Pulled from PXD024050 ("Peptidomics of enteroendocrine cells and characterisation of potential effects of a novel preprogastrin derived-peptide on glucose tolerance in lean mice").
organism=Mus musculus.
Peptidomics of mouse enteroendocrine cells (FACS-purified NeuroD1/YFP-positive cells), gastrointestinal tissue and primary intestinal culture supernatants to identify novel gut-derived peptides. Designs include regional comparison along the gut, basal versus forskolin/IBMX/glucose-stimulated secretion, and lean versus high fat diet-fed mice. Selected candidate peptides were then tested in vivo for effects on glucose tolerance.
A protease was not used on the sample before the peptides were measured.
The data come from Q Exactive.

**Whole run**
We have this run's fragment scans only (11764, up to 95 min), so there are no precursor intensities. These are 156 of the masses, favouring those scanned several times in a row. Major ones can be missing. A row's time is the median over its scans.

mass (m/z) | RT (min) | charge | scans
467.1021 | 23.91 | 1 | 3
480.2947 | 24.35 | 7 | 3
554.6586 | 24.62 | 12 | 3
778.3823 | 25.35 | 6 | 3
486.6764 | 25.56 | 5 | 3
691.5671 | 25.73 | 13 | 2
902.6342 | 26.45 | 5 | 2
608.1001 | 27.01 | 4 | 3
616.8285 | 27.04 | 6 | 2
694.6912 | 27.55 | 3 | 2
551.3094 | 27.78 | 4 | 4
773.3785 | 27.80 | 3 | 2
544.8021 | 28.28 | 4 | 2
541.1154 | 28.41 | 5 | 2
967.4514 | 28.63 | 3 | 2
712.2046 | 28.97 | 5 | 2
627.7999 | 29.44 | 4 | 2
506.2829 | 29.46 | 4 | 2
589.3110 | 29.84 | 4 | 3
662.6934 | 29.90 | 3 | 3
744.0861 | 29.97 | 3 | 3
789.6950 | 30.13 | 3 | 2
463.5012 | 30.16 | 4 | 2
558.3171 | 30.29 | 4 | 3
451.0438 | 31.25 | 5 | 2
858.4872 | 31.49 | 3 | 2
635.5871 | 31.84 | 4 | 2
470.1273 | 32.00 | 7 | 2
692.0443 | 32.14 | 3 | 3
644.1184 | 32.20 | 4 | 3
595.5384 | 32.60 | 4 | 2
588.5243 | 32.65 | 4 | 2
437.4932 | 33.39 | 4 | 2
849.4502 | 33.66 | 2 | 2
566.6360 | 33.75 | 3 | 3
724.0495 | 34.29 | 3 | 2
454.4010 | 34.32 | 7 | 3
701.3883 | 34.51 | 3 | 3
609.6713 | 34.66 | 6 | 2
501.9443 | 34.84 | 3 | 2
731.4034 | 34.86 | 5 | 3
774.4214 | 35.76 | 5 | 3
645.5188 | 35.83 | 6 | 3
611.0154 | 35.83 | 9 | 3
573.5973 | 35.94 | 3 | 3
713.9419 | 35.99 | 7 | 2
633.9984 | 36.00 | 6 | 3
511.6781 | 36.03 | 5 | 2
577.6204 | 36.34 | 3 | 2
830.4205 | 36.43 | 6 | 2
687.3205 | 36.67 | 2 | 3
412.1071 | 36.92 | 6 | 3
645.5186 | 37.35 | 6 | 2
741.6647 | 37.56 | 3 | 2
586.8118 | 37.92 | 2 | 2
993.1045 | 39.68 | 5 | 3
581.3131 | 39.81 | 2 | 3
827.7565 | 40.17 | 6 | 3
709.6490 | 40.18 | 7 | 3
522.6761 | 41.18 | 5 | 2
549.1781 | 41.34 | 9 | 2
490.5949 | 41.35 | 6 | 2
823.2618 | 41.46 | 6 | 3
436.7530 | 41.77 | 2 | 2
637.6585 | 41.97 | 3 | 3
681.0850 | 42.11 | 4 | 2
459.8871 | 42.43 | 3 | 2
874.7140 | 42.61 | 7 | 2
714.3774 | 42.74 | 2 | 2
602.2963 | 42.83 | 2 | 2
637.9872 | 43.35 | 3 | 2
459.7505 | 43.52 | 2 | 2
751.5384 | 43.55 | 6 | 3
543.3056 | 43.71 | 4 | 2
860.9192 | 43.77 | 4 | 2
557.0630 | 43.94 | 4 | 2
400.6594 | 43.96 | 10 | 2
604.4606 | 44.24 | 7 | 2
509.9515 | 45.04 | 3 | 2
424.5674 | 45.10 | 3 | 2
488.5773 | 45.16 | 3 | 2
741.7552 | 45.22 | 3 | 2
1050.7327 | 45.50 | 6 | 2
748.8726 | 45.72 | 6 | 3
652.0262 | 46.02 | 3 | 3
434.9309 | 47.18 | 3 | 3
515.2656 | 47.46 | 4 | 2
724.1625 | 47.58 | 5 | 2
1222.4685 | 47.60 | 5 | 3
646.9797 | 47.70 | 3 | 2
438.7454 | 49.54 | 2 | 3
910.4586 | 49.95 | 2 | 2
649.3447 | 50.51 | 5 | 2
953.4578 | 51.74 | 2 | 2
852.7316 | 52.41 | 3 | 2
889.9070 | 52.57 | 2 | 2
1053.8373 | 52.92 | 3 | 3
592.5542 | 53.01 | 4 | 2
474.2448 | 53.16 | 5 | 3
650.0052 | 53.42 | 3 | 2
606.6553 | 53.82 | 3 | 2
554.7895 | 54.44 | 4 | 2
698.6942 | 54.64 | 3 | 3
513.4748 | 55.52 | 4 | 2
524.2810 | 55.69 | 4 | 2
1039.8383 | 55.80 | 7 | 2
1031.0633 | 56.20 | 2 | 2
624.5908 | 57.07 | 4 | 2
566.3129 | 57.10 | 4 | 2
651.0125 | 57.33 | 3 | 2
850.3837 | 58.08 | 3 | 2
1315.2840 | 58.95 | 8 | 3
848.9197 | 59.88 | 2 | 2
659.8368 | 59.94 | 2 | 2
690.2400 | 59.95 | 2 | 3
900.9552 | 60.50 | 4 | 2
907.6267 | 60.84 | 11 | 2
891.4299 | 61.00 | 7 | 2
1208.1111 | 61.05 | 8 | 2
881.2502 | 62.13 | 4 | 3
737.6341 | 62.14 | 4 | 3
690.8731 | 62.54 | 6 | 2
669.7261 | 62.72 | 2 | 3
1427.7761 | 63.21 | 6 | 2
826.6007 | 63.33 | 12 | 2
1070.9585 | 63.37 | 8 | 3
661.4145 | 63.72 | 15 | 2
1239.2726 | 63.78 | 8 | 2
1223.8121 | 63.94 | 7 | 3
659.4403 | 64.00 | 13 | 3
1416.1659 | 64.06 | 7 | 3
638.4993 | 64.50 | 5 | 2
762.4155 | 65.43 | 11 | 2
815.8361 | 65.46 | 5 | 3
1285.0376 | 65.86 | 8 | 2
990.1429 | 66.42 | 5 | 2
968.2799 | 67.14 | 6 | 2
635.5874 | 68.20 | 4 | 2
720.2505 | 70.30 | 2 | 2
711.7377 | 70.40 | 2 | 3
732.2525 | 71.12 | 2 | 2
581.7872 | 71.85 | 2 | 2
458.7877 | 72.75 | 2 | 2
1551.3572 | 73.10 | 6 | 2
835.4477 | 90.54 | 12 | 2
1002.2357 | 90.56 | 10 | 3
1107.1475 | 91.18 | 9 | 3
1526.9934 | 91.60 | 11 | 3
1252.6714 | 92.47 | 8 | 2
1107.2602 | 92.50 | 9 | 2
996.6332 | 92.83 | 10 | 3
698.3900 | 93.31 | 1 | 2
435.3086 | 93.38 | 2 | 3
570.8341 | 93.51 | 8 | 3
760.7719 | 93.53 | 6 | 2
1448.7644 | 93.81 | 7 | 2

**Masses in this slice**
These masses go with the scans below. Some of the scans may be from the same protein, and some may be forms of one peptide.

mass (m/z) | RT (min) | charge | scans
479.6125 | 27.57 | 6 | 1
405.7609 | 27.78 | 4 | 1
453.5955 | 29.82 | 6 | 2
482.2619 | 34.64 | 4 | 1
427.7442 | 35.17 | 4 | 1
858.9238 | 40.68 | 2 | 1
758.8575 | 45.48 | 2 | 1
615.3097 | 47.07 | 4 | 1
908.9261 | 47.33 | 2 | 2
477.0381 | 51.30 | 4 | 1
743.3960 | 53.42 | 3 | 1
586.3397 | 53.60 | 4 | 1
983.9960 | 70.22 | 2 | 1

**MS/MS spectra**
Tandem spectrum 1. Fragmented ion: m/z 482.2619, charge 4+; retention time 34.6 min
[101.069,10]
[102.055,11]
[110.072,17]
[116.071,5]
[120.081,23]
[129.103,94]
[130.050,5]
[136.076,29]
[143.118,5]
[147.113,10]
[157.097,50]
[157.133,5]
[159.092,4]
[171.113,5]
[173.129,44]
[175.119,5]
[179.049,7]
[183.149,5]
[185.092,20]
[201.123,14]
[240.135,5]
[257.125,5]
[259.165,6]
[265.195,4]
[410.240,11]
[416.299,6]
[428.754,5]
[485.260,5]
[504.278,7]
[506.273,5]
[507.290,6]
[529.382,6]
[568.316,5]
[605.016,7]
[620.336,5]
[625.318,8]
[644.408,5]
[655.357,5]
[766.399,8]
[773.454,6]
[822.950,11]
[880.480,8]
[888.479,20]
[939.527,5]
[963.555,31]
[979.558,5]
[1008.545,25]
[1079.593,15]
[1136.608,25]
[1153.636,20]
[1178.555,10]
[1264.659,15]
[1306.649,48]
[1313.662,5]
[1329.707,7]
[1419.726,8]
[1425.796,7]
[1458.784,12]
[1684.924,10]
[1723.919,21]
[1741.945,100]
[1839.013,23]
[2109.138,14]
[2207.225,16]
Ion assignments: {"y_1 +K": 147.113, "y_3 +IR": 416.299, "y_4 +L": 529.382, "y_4++": 265.195, "y_5 +D": 644.408, "y_6 +E": 773.454, "y_7 +D": 888.479, "y_12": 1458.784, "y_14++ +SV": 822.950, "y_15 +P": 1741.945, "y_16 +P": 1839.013, "b_2 +SP": 185.092, "y_1-H2O": 129.103, "y_11-NH3": 1313.662, "a_2": 157.097, "imm Q": 101.069, "imm E": 102.055}
Candidate: SPPSVKQNSLDEDLIRK
Confidence: 0.99
Protein: Ubiquitin-like modifier-activating enzyme 1 (Uba1, Q02053)

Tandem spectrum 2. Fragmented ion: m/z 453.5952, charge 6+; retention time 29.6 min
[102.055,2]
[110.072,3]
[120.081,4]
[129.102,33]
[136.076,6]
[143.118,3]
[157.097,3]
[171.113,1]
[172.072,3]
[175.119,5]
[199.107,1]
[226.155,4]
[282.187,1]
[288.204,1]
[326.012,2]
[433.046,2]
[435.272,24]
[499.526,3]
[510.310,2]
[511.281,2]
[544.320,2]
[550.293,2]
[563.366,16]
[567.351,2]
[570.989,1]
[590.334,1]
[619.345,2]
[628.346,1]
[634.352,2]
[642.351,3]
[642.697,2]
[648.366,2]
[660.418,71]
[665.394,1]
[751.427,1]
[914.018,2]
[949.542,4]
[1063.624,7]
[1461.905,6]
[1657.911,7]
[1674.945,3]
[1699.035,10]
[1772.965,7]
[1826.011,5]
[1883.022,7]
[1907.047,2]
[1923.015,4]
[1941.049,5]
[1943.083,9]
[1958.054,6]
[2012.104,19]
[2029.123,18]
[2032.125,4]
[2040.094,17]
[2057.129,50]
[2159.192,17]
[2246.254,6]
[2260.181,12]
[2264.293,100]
Ion assignments: {"y_1 +R": 175.119, "y_2 +L": 288.204, "y_3 +F": 435.272, "y_4 +K": 563.366, "y_4++": 282.187, "y_5 +P": 660.418, "b_2 +NG": 172.072, "b_14": 1657.911, "b_18": 2057.129, "b_16-NH3": 1826.011, "b_18-NH3": 2040.094, "a_18": 2029.123, "int GV-CO": 129.102, "int GI-CO": 143.118, "int GV": 157.097, "int GI": 171.113, "int KP": 226.155, "imm E": 102.055, "imm F": 120.081, "imm Y": 136.076}
Candidate: NGIKKPRSQRYESLKGVDPKFLR
Confidence: 0.90
Protein: Large ribosomal subunit protein eL29 (Rpl29, P47915)

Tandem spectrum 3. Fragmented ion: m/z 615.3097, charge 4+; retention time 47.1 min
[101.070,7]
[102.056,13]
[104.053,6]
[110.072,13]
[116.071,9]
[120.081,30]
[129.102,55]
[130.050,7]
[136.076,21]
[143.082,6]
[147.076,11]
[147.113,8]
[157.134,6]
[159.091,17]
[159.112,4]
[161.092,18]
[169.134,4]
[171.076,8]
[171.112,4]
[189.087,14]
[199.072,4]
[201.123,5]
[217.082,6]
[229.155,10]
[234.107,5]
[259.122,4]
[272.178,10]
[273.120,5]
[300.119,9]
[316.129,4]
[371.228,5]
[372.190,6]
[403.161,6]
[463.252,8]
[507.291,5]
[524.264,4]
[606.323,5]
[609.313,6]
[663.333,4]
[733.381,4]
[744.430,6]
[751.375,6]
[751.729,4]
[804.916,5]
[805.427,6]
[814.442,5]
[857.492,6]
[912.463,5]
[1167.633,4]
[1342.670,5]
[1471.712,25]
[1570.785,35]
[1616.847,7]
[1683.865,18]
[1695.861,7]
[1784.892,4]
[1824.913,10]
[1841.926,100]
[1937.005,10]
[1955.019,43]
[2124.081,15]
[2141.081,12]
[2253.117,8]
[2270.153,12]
Ion assignments: {"y_1 +Q": 147.076, "y_2 +S": 234.107, "y_4 +TK": 463.252, "y_11": 1342.670, "y_12 +E": 1471.712, "y_13 +V": 1570.785, "y_13+++": 524.264, "y_14 +L": 1683.865, "y_15 +T": 1784.892, "y_16 +G": 1841.926, "y_17 +I": 1955.019, "y_18 +W": 2141.081, "y_19 +E": 2270.153, "b_2 +TS": 189.087, "y_1-NH3": 130.050, "y_2-NH3": 217.082, "y_11-NH3++": 663.333, "y_16-NH3": 1824.913, "y_16-H2O++": 912.463, "y_17-H2O": 1937.005, "y_18-NH3": 2124.081, "y_19-NH3": 2253.117, "b_2-H2O": 171.076, "b_3-H2O": 300.119, "a_2": 161.092, "int IG": 171.112, "int EW": 316.129, "int GTLV": 371.228, "int SEW": 403.161, "imm Q": 101.070, "imm E": 102.056, "imm H": 110.072, "imm W": 159.091}
Candidate: TSEWIGTLVEQHRETLDTKSQ
Confidence: 0.99
Protein: 3 beta-hydroxysteroid dehydrogenase/Delta 5-->4-isomerase type 2 (Hsd3b2, P26149) (or a close relative)

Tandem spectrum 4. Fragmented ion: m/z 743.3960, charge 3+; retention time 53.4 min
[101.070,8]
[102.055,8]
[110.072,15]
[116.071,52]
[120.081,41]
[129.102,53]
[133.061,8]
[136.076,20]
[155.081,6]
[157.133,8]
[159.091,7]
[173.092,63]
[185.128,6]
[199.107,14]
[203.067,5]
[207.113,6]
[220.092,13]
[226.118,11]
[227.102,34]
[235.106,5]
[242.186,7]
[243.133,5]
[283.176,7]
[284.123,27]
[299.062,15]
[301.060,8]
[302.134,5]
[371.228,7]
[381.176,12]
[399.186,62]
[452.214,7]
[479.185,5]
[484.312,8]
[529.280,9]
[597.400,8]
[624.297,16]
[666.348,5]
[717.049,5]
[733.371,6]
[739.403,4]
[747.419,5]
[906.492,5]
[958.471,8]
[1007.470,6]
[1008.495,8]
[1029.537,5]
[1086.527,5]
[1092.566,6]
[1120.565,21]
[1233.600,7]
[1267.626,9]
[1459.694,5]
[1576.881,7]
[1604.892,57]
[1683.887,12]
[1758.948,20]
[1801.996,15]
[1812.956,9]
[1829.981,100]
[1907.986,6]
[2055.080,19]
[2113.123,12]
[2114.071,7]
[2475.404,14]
Ion assignments: {"y_1 +P": 116.071, "y_2 +G": 173.092, "y_3 +E": 302.134, "y_4 +P": 399.186, "y_7 +PGA": 624.297, "b_2 +LK": 242.186, "b_3 +E": 371.228, "b_4 +L": 484.312, "b_5 +I": 597.400, "b_15": 1758.948, "b_16 +A": 1829.981, "b_19 +PEG": 2113.123, "y_2-H2O": 155.081, "y_3-H2O": 284.123, "y_4-H2O": 381.176, "y_5-H2O": 452.214, "b_16-NH3": 1812.956, "b_16-H2O++": 906.492, "a_16": 1801.996, "int PE-CO": 199.107, "int QP": 226.118, "int PE": 227.102, "int EL": 243.133, "imm Q": 101.070, "imm E": 102.055, "imm F": 120.081}
Candidate: LKELIFQETARFQPGAPEGP
Confidence: 0.99
Protein: Mitogen-activated protein kinase 3 (Mapk3, Q63844)

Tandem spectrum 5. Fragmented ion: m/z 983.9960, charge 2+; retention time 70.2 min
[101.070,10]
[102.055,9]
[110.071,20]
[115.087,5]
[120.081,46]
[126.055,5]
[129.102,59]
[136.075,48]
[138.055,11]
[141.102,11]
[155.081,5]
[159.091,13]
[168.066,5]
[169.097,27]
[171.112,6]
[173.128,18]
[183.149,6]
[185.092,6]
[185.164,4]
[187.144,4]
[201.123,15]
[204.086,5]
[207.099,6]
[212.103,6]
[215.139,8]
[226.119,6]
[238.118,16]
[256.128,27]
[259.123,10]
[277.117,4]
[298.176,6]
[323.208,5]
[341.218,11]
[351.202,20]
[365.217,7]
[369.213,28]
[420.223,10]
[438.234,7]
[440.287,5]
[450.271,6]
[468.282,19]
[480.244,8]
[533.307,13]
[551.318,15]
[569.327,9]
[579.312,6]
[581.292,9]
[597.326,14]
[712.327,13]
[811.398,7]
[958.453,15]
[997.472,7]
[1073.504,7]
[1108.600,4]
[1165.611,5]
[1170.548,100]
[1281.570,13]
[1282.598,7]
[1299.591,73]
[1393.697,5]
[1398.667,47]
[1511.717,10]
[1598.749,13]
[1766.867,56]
Ion assignments: {"y_3 +FAK": 365.217, "y_4 +D": 480.244, "y_5 +T": 581.292, "y_6 +M": 712.327, "y_7 +V": 811.398, "y_9 +DF": 1073.504, "y_10 +P": 1170.548, "y_11 +E": 1299.591, "y_12 +V": 1398.667, "y_16": 1766.867, "b_2 +SL": 201.123, "b_3 +P": 298.176, "b_4 +A": 369.213, "b_6 +SL": 569.327, "y_1-H2O": 129.102, "y_11-H2O": 1281.570, "b_4-H2O": 351.202, "b_5-H2O": 438.234, "b_6-H2O": 551.318, "a_2": 173.128, "a_4": 341.218, "int PA-CO": 141.102, "int PA": 169.097, "int PAS-H2O": 238.118, "int PAS": 256.128, "int PASLV": 468.282, "int PASLVE": 597.326, "imm E": 102.055, "imm F": 120.081}
Candidate: SLPASLVEPDFVMTDFAK
Confidence: 0.99
Protein: Ubiquitin-like modifier-activating enzyme 1 (Uba1, Q02053)

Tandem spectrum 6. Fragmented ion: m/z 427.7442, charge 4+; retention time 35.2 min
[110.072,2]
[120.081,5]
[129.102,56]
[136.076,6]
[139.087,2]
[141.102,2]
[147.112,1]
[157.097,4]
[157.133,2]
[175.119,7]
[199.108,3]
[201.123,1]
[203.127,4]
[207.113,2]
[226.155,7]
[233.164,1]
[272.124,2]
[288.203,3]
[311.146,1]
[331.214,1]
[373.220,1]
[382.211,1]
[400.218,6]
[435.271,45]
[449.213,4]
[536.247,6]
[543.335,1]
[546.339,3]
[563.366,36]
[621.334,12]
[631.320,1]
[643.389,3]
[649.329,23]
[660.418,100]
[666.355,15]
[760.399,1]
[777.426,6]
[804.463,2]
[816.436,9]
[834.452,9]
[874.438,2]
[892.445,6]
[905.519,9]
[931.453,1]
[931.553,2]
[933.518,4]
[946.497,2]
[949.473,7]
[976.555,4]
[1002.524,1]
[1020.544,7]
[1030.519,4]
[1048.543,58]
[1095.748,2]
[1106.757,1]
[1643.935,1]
Against scan 2, the neutral mass is about 1008.58 Da lighter. The peaks in common include that scan's y_1, y_2, y_3, y_4 and y_5. Moved by the same mass: scan 2's b_14 to 649.329 (b_5 here), b_18 to 1048.543 (b_9 here).
Ion assignments: {"y_1 +R": 175.119, "y_2 +L": 288.203, "y_3 +F": 435.271, "y_4 +K": 563.366, "y_5 +P": 660.418, "b_3 +RYE": 449.213, "b_4 +S": 536.247, "b_5 +L": 649.329, "b_6 +K": 777.426, "b_7 +G": 834.452, "b_8 +V": 933.518, "b_9 +D": 1048.543, "y_4-NH3": 546.339, "y_5-NH3": 643.389, "b_5-H2O": 631.320, "b_6-NH3": 760.399, "b_7-H2O": 816.436, "a_5": 621.334, "a_8": 905.519, "a_9": 1020.544, "int GV-CO": 129.102, "int GV": 157.097, "int SL": 201.123, "int PK": 226.155, "int GVD": 272.124, "int KGVD": 400.218, "imm F": 120.081, "imm Y": 136.076}
Candidate: RYESLKGVDPKFLR
Confidence: 0.99
Protein: Large ribosomal subunit protein eL29 (Rpl29, P47915)

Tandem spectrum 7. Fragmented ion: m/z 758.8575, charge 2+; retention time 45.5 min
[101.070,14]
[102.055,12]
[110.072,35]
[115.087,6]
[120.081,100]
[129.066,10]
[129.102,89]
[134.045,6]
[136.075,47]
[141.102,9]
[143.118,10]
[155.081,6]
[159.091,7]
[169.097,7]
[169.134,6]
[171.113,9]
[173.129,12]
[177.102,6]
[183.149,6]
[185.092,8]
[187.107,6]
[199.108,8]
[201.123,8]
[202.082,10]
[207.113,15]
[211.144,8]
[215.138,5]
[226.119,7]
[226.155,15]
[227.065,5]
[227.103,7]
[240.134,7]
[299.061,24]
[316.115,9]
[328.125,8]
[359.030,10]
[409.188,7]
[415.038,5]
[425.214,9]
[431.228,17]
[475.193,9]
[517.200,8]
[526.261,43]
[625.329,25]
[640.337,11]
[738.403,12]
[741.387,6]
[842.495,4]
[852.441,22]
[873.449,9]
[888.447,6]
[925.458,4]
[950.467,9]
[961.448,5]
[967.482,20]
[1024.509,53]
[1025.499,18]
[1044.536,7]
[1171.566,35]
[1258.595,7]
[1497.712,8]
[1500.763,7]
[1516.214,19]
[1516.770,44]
Ion assignments: {"y_3 +RSY": 425.214, "y_4 +T": 526.261, "y_5 +V": 625.329, "y_6 +L": 738.403, "y_7 +N": 852.441, "y_8 +D": 967.482, "y_9 +G": 1024.509, "y_10 +F": 1171.566, "y_11 +S": 1258.595, "b_3 +SGG": 202.082, "y_8-NH3": 950.467, "b_5-H2O": 328.125, "b_6-H2O": 475.193, "int VT-CO": 173.129, "int VT": 201.123, "imm F": 120.081, "imm Y": 136.075}
Candidate: SGGGSFGDNLVTRSY
Confidence: 0.99
Protein: Prelamin-A/C (Lmna, P48678)

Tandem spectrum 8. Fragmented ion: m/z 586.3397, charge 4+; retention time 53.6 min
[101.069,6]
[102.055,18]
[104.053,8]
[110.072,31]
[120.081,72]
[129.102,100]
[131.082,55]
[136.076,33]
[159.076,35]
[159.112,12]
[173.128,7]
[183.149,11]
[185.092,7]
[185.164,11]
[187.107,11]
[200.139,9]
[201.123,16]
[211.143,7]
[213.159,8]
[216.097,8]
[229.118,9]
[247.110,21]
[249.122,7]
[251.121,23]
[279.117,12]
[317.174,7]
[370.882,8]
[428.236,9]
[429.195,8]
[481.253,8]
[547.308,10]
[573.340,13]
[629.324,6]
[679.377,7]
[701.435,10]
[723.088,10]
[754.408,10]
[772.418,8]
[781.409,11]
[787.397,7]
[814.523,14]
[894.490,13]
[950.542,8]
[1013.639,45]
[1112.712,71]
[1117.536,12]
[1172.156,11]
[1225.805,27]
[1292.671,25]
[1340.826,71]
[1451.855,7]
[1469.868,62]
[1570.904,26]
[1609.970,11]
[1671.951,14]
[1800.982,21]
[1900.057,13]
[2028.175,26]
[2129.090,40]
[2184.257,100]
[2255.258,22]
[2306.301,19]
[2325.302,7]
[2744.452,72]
Ion assignments: {"y_5": 573.340, "y_6 +K": 701.435, "y_7 +L": 814.523, "y_9 +AK": 1013.639, "y_10 +V": 1112.712, "y_11 +L": 1225.805, "y_12 +D": 1340.826, "y_13 +E": 1469.868, "y_14 +T": 1570.904, "y_15 +T": 1671.951, "y_16 +E": 1800.982, "y_17 +V": 1900.057, "y_17++": 950.542, "y_18 +K": 2028.175, "y_20 +GV": 2184.257, "y_21 +A": 2255.258, "b_2 +SA": 159.076, "b_3 +G": 216.097, "b_8": 772.418, "b_11 +TED": 1117.536, "y_13-H2O": 1451.855, "b_8-H2O": 754.408, "b_9-H2O++": 428.236, "a_2": 131.082, "int LV-CO": 185.164, "int AK": 200.139, "int VE-CO": 201.123, "int LV": 213.159, "int VE": 229.118, "imm E": 102.055}
Candidate: SAGVKVETTEDLVAKLKEVGRI
Confidence: 0.99
Protein: Electron transfer flavoprotein subunit beta (Etfb, Q9DCW4)

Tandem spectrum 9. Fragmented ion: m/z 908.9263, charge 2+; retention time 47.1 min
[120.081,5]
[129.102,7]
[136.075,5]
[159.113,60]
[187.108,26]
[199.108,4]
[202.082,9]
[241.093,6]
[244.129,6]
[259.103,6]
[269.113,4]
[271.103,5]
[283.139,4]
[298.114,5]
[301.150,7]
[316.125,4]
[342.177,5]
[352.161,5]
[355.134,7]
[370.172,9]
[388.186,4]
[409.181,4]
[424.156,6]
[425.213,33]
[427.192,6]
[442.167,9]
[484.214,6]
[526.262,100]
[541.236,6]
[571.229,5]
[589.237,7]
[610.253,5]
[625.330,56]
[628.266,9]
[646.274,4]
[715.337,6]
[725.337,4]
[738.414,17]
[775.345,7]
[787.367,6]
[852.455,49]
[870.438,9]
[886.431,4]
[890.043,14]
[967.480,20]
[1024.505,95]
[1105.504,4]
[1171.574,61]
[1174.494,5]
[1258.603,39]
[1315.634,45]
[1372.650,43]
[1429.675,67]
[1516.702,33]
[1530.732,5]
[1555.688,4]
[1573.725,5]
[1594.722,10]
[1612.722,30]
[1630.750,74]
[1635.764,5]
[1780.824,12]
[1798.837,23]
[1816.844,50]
Compared with scan 7, the neutral mass is about 300.14 Da heavier. Recurring here: that scan's y_4, y_5, y_6, y_7, y_8, y_9, y_10 and y_11.
Ion assignments: {"y_2 +SY": 269.113, "y_3 +R": 425.213, "y_4 +T": 526.262, "y_5 +V": 625.330, "y_6 +L": 738.414, "y_7 +N": 852.455, "y_8 +D": 967.480, "y_9 +G": 1024.505, "y_10 +F": 1171.574, "y_11 +S": 1258.603, "y_12 +G": 1315.634, "y_13 +G": 1372.650, "y_14 +G": 1429.675, "y_14++": 715.337, "y_15 +S": 1516.702, "y_16 +G": 1573.725, "y_16++": 787.367, "y_17 +G": 1630.750, "b_2 +SV": 187.108, "b_3 +G": 244.129, "b_4 +G": 301.150, "b_5 +S": 388.186, "b_9": 646.274, "b_18": 1635.764, "y_17-H2O": 1612.722, "b_4-H2O": 283.139, "b_5-H2O": 370.172, "b_6-H2O": 427.192, "b_7-H2O": 484.214, "b_8-H2O": 541.236, "b_9-H2O": 628.266, "b_17-H2O": 1530.732, "a_2": 159.113, "precursor": 1816.844, "int GGS": 202.082, "int GGSG": 259.103, "imm F": 120.081, "imm Y": 136.075}
Candidate: SVGGSGGGSFGDNLVTRSY
Confidence: 0.99
Protein: Prelamin-A/C (Lmna, P48678)

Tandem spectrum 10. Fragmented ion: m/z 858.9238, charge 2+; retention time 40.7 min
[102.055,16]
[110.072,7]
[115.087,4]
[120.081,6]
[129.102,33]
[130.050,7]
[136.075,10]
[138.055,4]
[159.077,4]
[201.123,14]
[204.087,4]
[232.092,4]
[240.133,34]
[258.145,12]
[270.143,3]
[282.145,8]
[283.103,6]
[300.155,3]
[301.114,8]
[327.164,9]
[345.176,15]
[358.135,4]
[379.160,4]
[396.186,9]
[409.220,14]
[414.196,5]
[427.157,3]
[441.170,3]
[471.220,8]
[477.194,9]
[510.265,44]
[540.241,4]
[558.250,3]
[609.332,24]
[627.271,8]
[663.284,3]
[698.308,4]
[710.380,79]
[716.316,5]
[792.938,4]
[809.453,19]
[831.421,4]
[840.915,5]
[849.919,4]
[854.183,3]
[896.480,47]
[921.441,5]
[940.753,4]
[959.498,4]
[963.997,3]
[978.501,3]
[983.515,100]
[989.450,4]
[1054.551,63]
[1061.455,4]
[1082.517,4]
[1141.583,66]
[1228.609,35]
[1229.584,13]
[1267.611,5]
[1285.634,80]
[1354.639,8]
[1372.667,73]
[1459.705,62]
Ion assignments: {"y_3 +RSF": 409.220, "y_4 +T": 510.265, "y_5 +V": 609.332, "y_6 +T": 710.380, "y_7 +V": 809.453, "y_8 +S": 896.480, "y_9 +S": 983.515, "y_10 +A": 1054.551, "y_11 +S": 1141.583, "y_12 +S": 1228.609, "y_13 +G": 1285.634, "y_14 +S": 1372.667, "y_15 +S": 1459.705, "b_3 +GSI": 258.145, "b_4 +S": 345.176, "b_8": 663.284, "y_13-H2O": 1267.611, "b_3-H2O": 240.133, "b_4-H2O": 327.164, "b_5-H2O": 414.196, "b_6-H2O": 471.220, "b_7-H2O": 558.250, "b_9-H2O": 716.316, "b_12-H2O": 989.450, "precursor-H2O++": 849.919, "int SA": 159.077, "int SI": 201.123, "int SSG": 232.092, "imm F": 120.081}
Candidate: GSISSGSSASSVTVTRSF
Confidence: 0.99
Protein: Prelamin-A/C (Lmna, P48678)

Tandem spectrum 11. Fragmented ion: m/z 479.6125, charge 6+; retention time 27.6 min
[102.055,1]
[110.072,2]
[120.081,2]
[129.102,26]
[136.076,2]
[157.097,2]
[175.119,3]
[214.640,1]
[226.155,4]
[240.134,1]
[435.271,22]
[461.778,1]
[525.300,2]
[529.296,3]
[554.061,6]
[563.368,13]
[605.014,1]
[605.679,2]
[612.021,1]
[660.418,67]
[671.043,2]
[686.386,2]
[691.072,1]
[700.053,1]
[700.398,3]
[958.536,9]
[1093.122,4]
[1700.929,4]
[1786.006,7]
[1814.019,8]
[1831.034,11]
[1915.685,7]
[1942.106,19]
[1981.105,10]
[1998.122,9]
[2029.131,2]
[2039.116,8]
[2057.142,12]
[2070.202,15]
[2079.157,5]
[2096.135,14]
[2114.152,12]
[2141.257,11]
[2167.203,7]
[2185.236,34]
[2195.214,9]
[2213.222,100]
Relative to scan 2, this peptide measures about 156.10 Da heavier. Shared peaks include that scan's y_1, y_3, y_4 and y_5. Moved by the same mass: that scan's b_14 to 1814.019 (b_15 here), b_18 to 2213.222 (b_19 here).
Ion assignments: {"y_1 +R": 175.119, "y_3 +FL": 435.271, "y_4 +K": 563.368, "y_5 +P": 660.418, "y_17": 2079.157, "b_14": 1700.929, "b_15 +L": 1814.019, "b_16 +K": 1942.106, "b_19 +GVD": 2213.222, "y_12-NH3++": 686.386, "b_17-H2O": 1981.105, "b_19-H2O": 2195.214, "a_19": 2185.236, "int GV-CO": 129.102, "int GV": 157.097, "int KP": 226.155, "imm E": 102.055, "imm F": 120.081, "imm Y": 136.076}
Candidate: RNGIKKPRSQRYESLKGVDPKFLR
Confidence: 0.90
Protein: Large ribosomal subunit protein eL29 (Rpl29, P47915)

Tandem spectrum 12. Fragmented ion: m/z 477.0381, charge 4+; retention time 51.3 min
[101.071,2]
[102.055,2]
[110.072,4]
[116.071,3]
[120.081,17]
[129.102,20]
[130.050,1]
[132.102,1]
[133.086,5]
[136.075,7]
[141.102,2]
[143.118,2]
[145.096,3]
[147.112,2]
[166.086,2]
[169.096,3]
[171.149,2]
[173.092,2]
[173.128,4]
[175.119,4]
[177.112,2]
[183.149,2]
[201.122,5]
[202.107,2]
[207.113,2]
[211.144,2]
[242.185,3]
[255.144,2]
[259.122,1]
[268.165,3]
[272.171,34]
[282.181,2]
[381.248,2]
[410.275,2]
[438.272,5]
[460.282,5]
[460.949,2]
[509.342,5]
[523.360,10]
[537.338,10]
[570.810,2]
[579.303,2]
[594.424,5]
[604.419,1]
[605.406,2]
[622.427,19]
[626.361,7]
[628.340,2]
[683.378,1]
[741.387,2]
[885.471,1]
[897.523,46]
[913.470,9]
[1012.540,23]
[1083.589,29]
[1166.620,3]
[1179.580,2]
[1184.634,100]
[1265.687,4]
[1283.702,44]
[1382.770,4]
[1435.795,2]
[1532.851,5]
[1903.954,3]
Ion assignments: {"y_1 +R": 175.119, "y_2 +P": 272.171, "y_5 +LNE": 628.340, "y_7 +LR": 897.523, "y_9 +AD": 1083.589, "y_10 +T": 1184.634, "y_11 +V": 1283.702, "y_12 +V": 1382.770, "b_2 +LK": 242.185, "b_5 +LPA": 523.360, "b_6 +V": 622.427, "y_2-NH3": 255.144, "y_10-H2O": 1166.620, "y_11-H2O": 1265.687, "y_12-NH3++": 683.378, "y_13-H2O": 1435.795, "y_14-H2O": 1532.851, "b_6-H2O": 604.419, "b_6-NH3": 605.406, "int PA-CO": 141.102, "int TA-CO": 145.096, "int PA": 169.096, "int TA": 173.092, "int VT-CO": 173.128, "int LP-CO": 183.149, "int VT": 201.122, "int LP": 211.144, "int PAV": 268.165, "int LPA": 282.181, "int LPAV": 381.248, "int KLPA": 410.275, "imm E": 102.055}
Candidate: LKLPAVVTADLRLNEPR
Confidence: 0.99
Protein: Electron transfer flavoprotein subunit beta (Etfb, Q9DCW4)

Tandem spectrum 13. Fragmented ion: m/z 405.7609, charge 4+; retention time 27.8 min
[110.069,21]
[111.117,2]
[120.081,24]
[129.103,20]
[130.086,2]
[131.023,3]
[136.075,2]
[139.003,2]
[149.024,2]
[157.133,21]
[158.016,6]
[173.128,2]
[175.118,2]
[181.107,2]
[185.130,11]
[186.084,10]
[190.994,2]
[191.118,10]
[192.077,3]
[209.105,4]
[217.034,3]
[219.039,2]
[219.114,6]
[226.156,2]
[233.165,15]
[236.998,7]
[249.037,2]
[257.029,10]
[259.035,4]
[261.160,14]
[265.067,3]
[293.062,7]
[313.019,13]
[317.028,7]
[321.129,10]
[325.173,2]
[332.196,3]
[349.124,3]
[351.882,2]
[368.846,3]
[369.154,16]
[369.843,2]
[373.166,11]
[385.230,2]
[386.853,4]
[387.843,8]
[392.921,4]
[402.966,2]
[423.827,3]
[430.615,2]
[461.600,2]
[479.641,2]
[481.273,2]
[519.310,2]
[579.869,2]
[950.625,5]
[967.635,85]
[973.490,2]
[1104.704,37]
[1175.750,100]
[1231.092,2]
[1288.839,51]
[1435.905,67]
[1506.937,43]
Ion assignments: {"y_1 +R": 175.118, "y_8": 967.635, "y_9 +H": 1104.704, "y_10 +A": 1175.750, "y_11 +I": 1288.839, "y_12 +F": 1435.905, "y_13 +A": 1506.937, "b_2 +LA": 185.130, "b_3 +F": 332.196, "b_11+++": 392.921, "y_8-NH3": 950.625, "b_11-H2O++": 579.869, "a_2": 157.133, "int AH-CO": 181.107, "int AF-CO": 191.118, "int AH": 209.105, "int AF": 219.114, "int PK": 226.156, "int FI-CO": 233.165, "int FI": 261.160, "imm H": 110.069, "imm F": 120.081}
Candidate: LAFIAHPKLGKRIR
Confidence: 0.99
Protein: Large ribosomal subunit protein eL29 (Rpl29, P47915)

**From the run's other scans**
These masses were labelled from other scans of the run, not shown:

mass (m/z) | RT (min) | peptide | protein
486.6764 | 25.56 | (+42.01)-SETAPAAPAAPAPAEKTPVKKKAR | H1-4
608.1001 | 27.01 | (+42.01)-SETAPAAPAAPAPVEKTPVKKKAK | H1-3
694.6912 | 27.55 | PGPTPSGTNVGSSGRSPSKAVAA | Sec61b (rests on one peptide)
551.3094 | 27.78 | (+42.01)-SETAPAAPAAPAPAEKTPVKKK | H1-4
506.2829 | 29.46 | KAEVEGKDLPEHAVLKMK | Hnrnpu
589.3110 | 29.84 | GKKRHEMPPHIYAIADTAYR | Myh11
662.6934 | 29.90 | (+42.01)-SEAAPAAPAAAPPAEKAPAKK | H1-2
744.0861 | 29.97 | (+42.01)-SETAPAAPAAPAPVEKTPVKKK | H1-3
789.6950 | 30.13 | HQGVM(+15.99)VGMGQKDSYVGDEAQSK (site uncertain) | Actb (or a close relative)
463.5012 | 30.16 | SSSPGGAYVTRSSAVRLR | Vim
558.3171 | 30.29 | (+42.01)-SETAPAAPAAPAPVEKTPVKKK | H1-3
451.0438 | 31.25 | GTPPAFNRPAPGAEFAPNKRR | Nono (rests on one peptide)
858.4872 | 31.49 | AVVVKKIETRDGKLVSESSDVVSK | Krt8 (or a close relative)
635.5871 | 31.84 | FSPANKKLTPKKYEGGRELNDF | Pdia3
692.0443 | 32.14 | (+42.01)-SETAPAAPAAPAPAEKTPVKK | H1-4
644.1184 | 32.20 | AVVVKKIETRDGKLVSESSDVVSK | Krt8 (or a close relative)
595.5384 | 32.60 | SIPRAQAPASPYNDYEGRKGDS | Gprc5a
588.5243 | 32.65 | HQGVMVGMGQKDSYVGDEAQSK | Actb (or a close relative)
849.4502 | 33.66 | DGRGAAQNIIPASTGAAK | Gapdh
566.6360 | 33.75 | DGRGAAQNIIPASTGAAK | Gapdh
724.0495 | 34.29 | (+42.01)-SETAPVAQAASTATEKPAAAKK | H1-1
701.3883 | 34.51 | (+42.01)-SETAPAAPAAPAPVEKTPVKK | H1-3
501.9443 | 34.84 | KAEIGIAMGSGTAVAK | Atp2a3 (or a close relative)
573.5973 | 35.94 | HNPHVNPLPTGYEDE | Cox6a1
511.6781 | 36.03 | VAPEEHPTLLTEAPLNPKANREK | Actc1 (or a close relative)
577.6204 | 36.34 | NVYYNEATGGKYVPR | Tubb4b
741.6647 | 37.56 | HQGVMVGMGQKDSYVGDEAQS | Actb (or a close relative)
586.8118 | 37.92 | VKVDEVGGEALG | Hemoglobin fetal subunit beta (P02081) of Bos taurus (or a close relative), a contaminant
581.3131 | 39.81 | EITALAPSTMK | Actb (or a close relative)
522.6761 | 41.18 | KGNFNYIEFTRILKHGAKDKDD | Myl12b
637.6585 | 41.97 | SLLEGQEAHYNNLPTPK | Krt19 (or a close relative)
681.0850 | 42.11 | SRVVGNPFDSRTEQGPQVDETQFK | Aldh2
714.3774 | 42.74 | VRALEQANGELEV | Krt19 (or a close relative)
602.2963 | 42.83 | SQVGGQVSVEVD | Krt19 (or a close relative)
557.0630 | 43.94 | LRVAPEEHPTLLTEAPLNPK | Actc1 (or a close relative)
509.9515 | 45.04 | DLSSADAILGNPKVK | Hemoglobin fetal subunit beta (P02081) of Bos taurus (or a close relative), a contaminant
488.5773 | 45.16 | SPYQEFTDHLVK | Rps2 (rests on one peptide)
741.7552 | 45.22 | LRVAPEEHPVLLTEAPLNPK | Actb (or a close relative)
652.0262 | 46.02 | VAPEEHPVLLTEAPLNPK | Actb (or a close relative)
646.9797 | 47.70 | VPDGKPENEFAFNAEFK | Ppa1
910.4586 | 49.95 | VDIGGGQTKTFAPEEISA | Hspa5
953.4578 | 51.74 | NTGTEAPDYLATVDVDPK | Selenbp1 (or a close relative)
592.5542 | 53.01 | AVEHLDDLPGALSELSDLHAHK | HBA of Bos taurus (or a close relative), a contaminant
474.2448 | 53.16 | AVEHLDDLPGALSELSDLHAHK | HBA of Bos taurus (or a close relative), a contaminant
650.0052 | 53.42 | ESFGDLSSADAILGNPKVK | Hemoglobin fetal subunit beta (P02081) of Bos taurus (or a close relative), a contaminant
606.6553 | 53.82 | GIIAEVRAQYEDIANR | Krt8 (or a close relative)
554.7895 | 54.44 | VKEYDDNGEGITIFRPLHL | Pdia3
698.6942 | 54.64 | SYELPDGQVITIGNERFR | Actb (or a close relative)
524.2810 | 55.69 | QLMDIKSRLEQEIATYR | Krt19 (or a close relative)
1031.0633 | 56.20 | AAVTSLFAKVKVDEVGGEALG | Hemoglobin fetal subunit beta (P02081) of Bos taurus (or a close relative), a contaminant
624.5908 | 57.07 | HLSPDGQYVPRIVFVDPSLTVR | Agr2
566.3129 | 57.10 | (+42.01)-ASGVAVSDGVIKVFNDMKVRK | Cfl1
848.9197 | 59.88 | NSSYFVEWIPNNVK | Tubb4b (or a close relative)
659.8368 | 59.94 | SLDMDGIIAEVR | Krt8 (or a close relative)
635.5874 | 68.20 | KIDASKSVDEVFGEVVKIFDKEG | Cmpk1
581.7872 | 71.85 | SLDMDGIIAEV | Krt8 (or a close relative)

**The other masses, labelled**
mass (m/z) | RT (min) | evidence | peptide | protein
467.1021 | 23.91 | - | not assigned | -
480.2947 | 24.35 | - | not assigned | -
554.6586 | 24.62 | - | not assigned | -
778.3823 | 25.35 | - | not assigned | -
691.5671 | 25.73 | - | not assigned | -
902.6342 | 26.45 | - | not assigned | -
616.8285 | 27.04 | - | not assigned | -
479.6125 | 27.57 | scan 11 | RNGIKKPRSQRYESLKGVDPKFLR | Rpl29
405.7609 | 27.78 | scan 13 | LAFIAHPKLGKRIR | Rpl29
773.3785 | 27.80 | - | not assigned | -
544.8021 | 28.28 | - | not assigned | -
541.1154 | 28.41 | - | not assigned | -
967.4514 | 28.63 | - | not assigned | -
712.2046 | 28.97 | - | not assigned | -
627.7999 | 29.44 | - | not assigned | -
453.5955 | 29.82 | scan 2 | NGIKKPRSQRYESLKGVDPKFLR | Rpl29
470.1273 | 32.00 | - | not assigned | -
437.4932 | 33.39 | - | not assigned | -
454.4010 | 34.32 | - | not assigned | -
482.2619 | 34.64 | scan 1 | SPPSVKQNSLDEDLIRK | Uba1
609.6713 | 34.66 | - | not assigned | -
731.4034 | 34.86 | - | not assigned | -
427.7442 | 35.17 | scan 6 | RYESLKGVDPKFLR | Rpl29
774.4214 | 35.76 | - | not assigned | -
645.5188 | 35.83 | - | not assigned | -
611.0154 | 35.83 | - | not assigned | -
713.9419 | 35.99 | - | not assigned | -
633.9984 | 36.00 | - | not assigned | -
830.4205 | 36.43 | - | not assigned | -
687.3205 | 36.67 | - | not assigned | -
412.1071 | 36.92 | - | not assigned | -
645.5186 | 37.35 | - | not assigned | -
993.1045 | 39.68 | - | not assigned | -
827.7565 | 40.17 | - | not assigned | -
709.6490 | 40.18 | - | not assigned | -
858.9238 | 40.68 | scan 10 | GSISSGSSASSVTVTRSF | Lmna
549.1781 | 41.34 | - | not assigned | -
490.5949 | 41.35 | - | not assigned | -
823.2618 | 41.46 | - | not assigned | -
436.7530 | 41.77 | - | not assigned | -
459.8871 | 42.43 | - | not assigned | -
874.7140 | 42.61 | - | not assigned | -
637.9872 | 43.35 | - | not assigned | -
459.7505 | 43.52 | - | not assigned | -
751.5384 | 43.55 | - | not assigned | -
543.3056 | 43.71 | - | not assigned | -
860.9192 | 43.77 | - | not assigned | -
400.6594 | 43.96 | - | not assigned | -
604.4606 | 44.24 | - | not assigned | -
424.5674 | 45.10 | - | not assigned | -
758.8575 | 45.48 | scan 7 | SGGGSFGDNLVTRSY | Lmna
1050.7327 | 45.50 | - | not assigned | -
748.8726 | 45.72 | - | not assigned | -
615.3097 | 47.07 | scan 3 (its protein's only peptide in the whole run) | TSEWIGTLVEQHRETLDTKSQ | Hsd3b2 (or a close relative) (rests on one peptide)
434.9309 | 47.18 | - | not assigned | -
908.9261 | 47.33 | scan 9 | SVGGSGGGSFGDNLVTRSY | Lmna
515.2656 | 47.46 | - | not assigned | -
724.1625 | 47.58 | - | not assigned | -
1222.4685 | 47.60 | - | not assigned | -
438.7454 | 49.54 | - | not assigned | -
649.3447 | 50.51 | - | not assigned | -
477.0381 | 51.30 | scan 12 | LKLPAVVTADLRLNEPR | Etfb
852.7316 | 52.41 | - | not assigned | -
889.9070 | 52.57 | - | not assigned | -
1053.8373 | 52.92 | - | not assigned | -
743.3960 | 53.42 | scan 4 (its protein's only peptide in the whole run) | LKELIFQETARFQPGAPEGP | Mapk3 (rests on one peptide)
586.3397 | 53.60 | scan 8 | SAGVKVETTEDLVAKLKEVGRI | Etfb
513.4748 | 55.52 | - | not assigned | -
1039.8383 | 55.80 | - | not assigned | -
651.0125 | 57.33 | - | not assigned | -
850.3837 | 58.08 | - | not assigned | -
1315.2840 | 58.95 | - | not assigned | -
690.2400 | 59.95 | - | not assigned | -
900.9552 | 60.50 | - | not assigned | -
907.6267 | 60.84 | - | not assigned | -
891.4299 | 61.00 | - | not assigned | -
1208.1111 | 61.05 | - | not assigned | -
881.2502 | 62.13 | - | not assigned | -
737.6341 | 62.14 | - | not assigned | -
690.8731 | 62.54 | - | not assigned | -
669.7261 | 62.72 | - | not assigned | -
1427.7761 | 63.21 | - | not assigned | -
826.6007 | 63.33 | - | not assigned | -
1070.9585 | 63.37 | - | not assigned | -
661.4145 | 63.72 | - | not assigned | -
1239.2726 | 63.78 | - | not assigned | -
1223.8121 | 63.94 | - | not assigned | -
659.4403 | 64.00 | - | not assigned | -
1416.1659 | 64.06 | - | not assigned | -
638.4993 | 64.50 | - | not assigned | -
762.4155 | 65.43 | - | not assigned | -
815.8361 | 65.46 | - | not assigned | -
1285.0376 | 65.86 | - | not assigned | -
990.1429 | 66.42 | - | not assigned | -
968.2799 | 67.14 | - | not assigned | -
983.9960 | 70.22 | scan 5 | SLPASLVEPDFVMTDFAK | Uba1
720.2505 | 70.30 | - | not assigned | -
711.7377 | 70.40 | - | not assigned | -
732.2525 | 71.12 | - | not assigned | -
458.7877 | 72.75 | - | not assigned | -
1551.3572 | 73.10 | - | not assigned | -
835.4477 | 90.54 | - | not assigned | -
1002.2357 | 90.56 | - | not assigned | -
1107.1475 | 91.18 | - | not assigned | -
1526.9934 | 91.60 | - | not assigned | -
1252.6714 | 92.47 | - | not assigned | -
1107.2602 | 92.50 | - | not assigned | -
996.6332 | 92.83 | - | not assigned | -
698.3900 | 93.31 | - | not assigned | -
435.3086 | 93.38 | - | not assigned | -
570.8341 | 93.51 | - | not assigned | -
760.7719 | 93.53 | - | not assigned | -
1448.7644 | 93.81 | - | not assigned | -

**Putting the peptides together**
- Scans 1 and 5: 2 peptides of Ubiquitin-like modifier-activating enzyme 1 (Uba1, Q02053). These scans cover residues 305-322 and 369-385 of its 1058 residues.
- Scans 2, 6, 11 and 13: 4 peptides of Large ribosomal subunit protein eL29 (Rpl29, P47915). These scans cover residues 18-41 and 94-107 of its 160 residues.
- Scans 7, 9 and 10: 3 peptides of Prelamin-A/C (Lmna, P48678). These scans cover residues 610-627 and 629-647 of its 665 residues.
- Scans 8 and 12: 2 peptides of Electron transfer flavoprotein subunit beta (Etfb, Q9DCW4). These scans cover residues 175-191 and 234-255 of its 255 residues.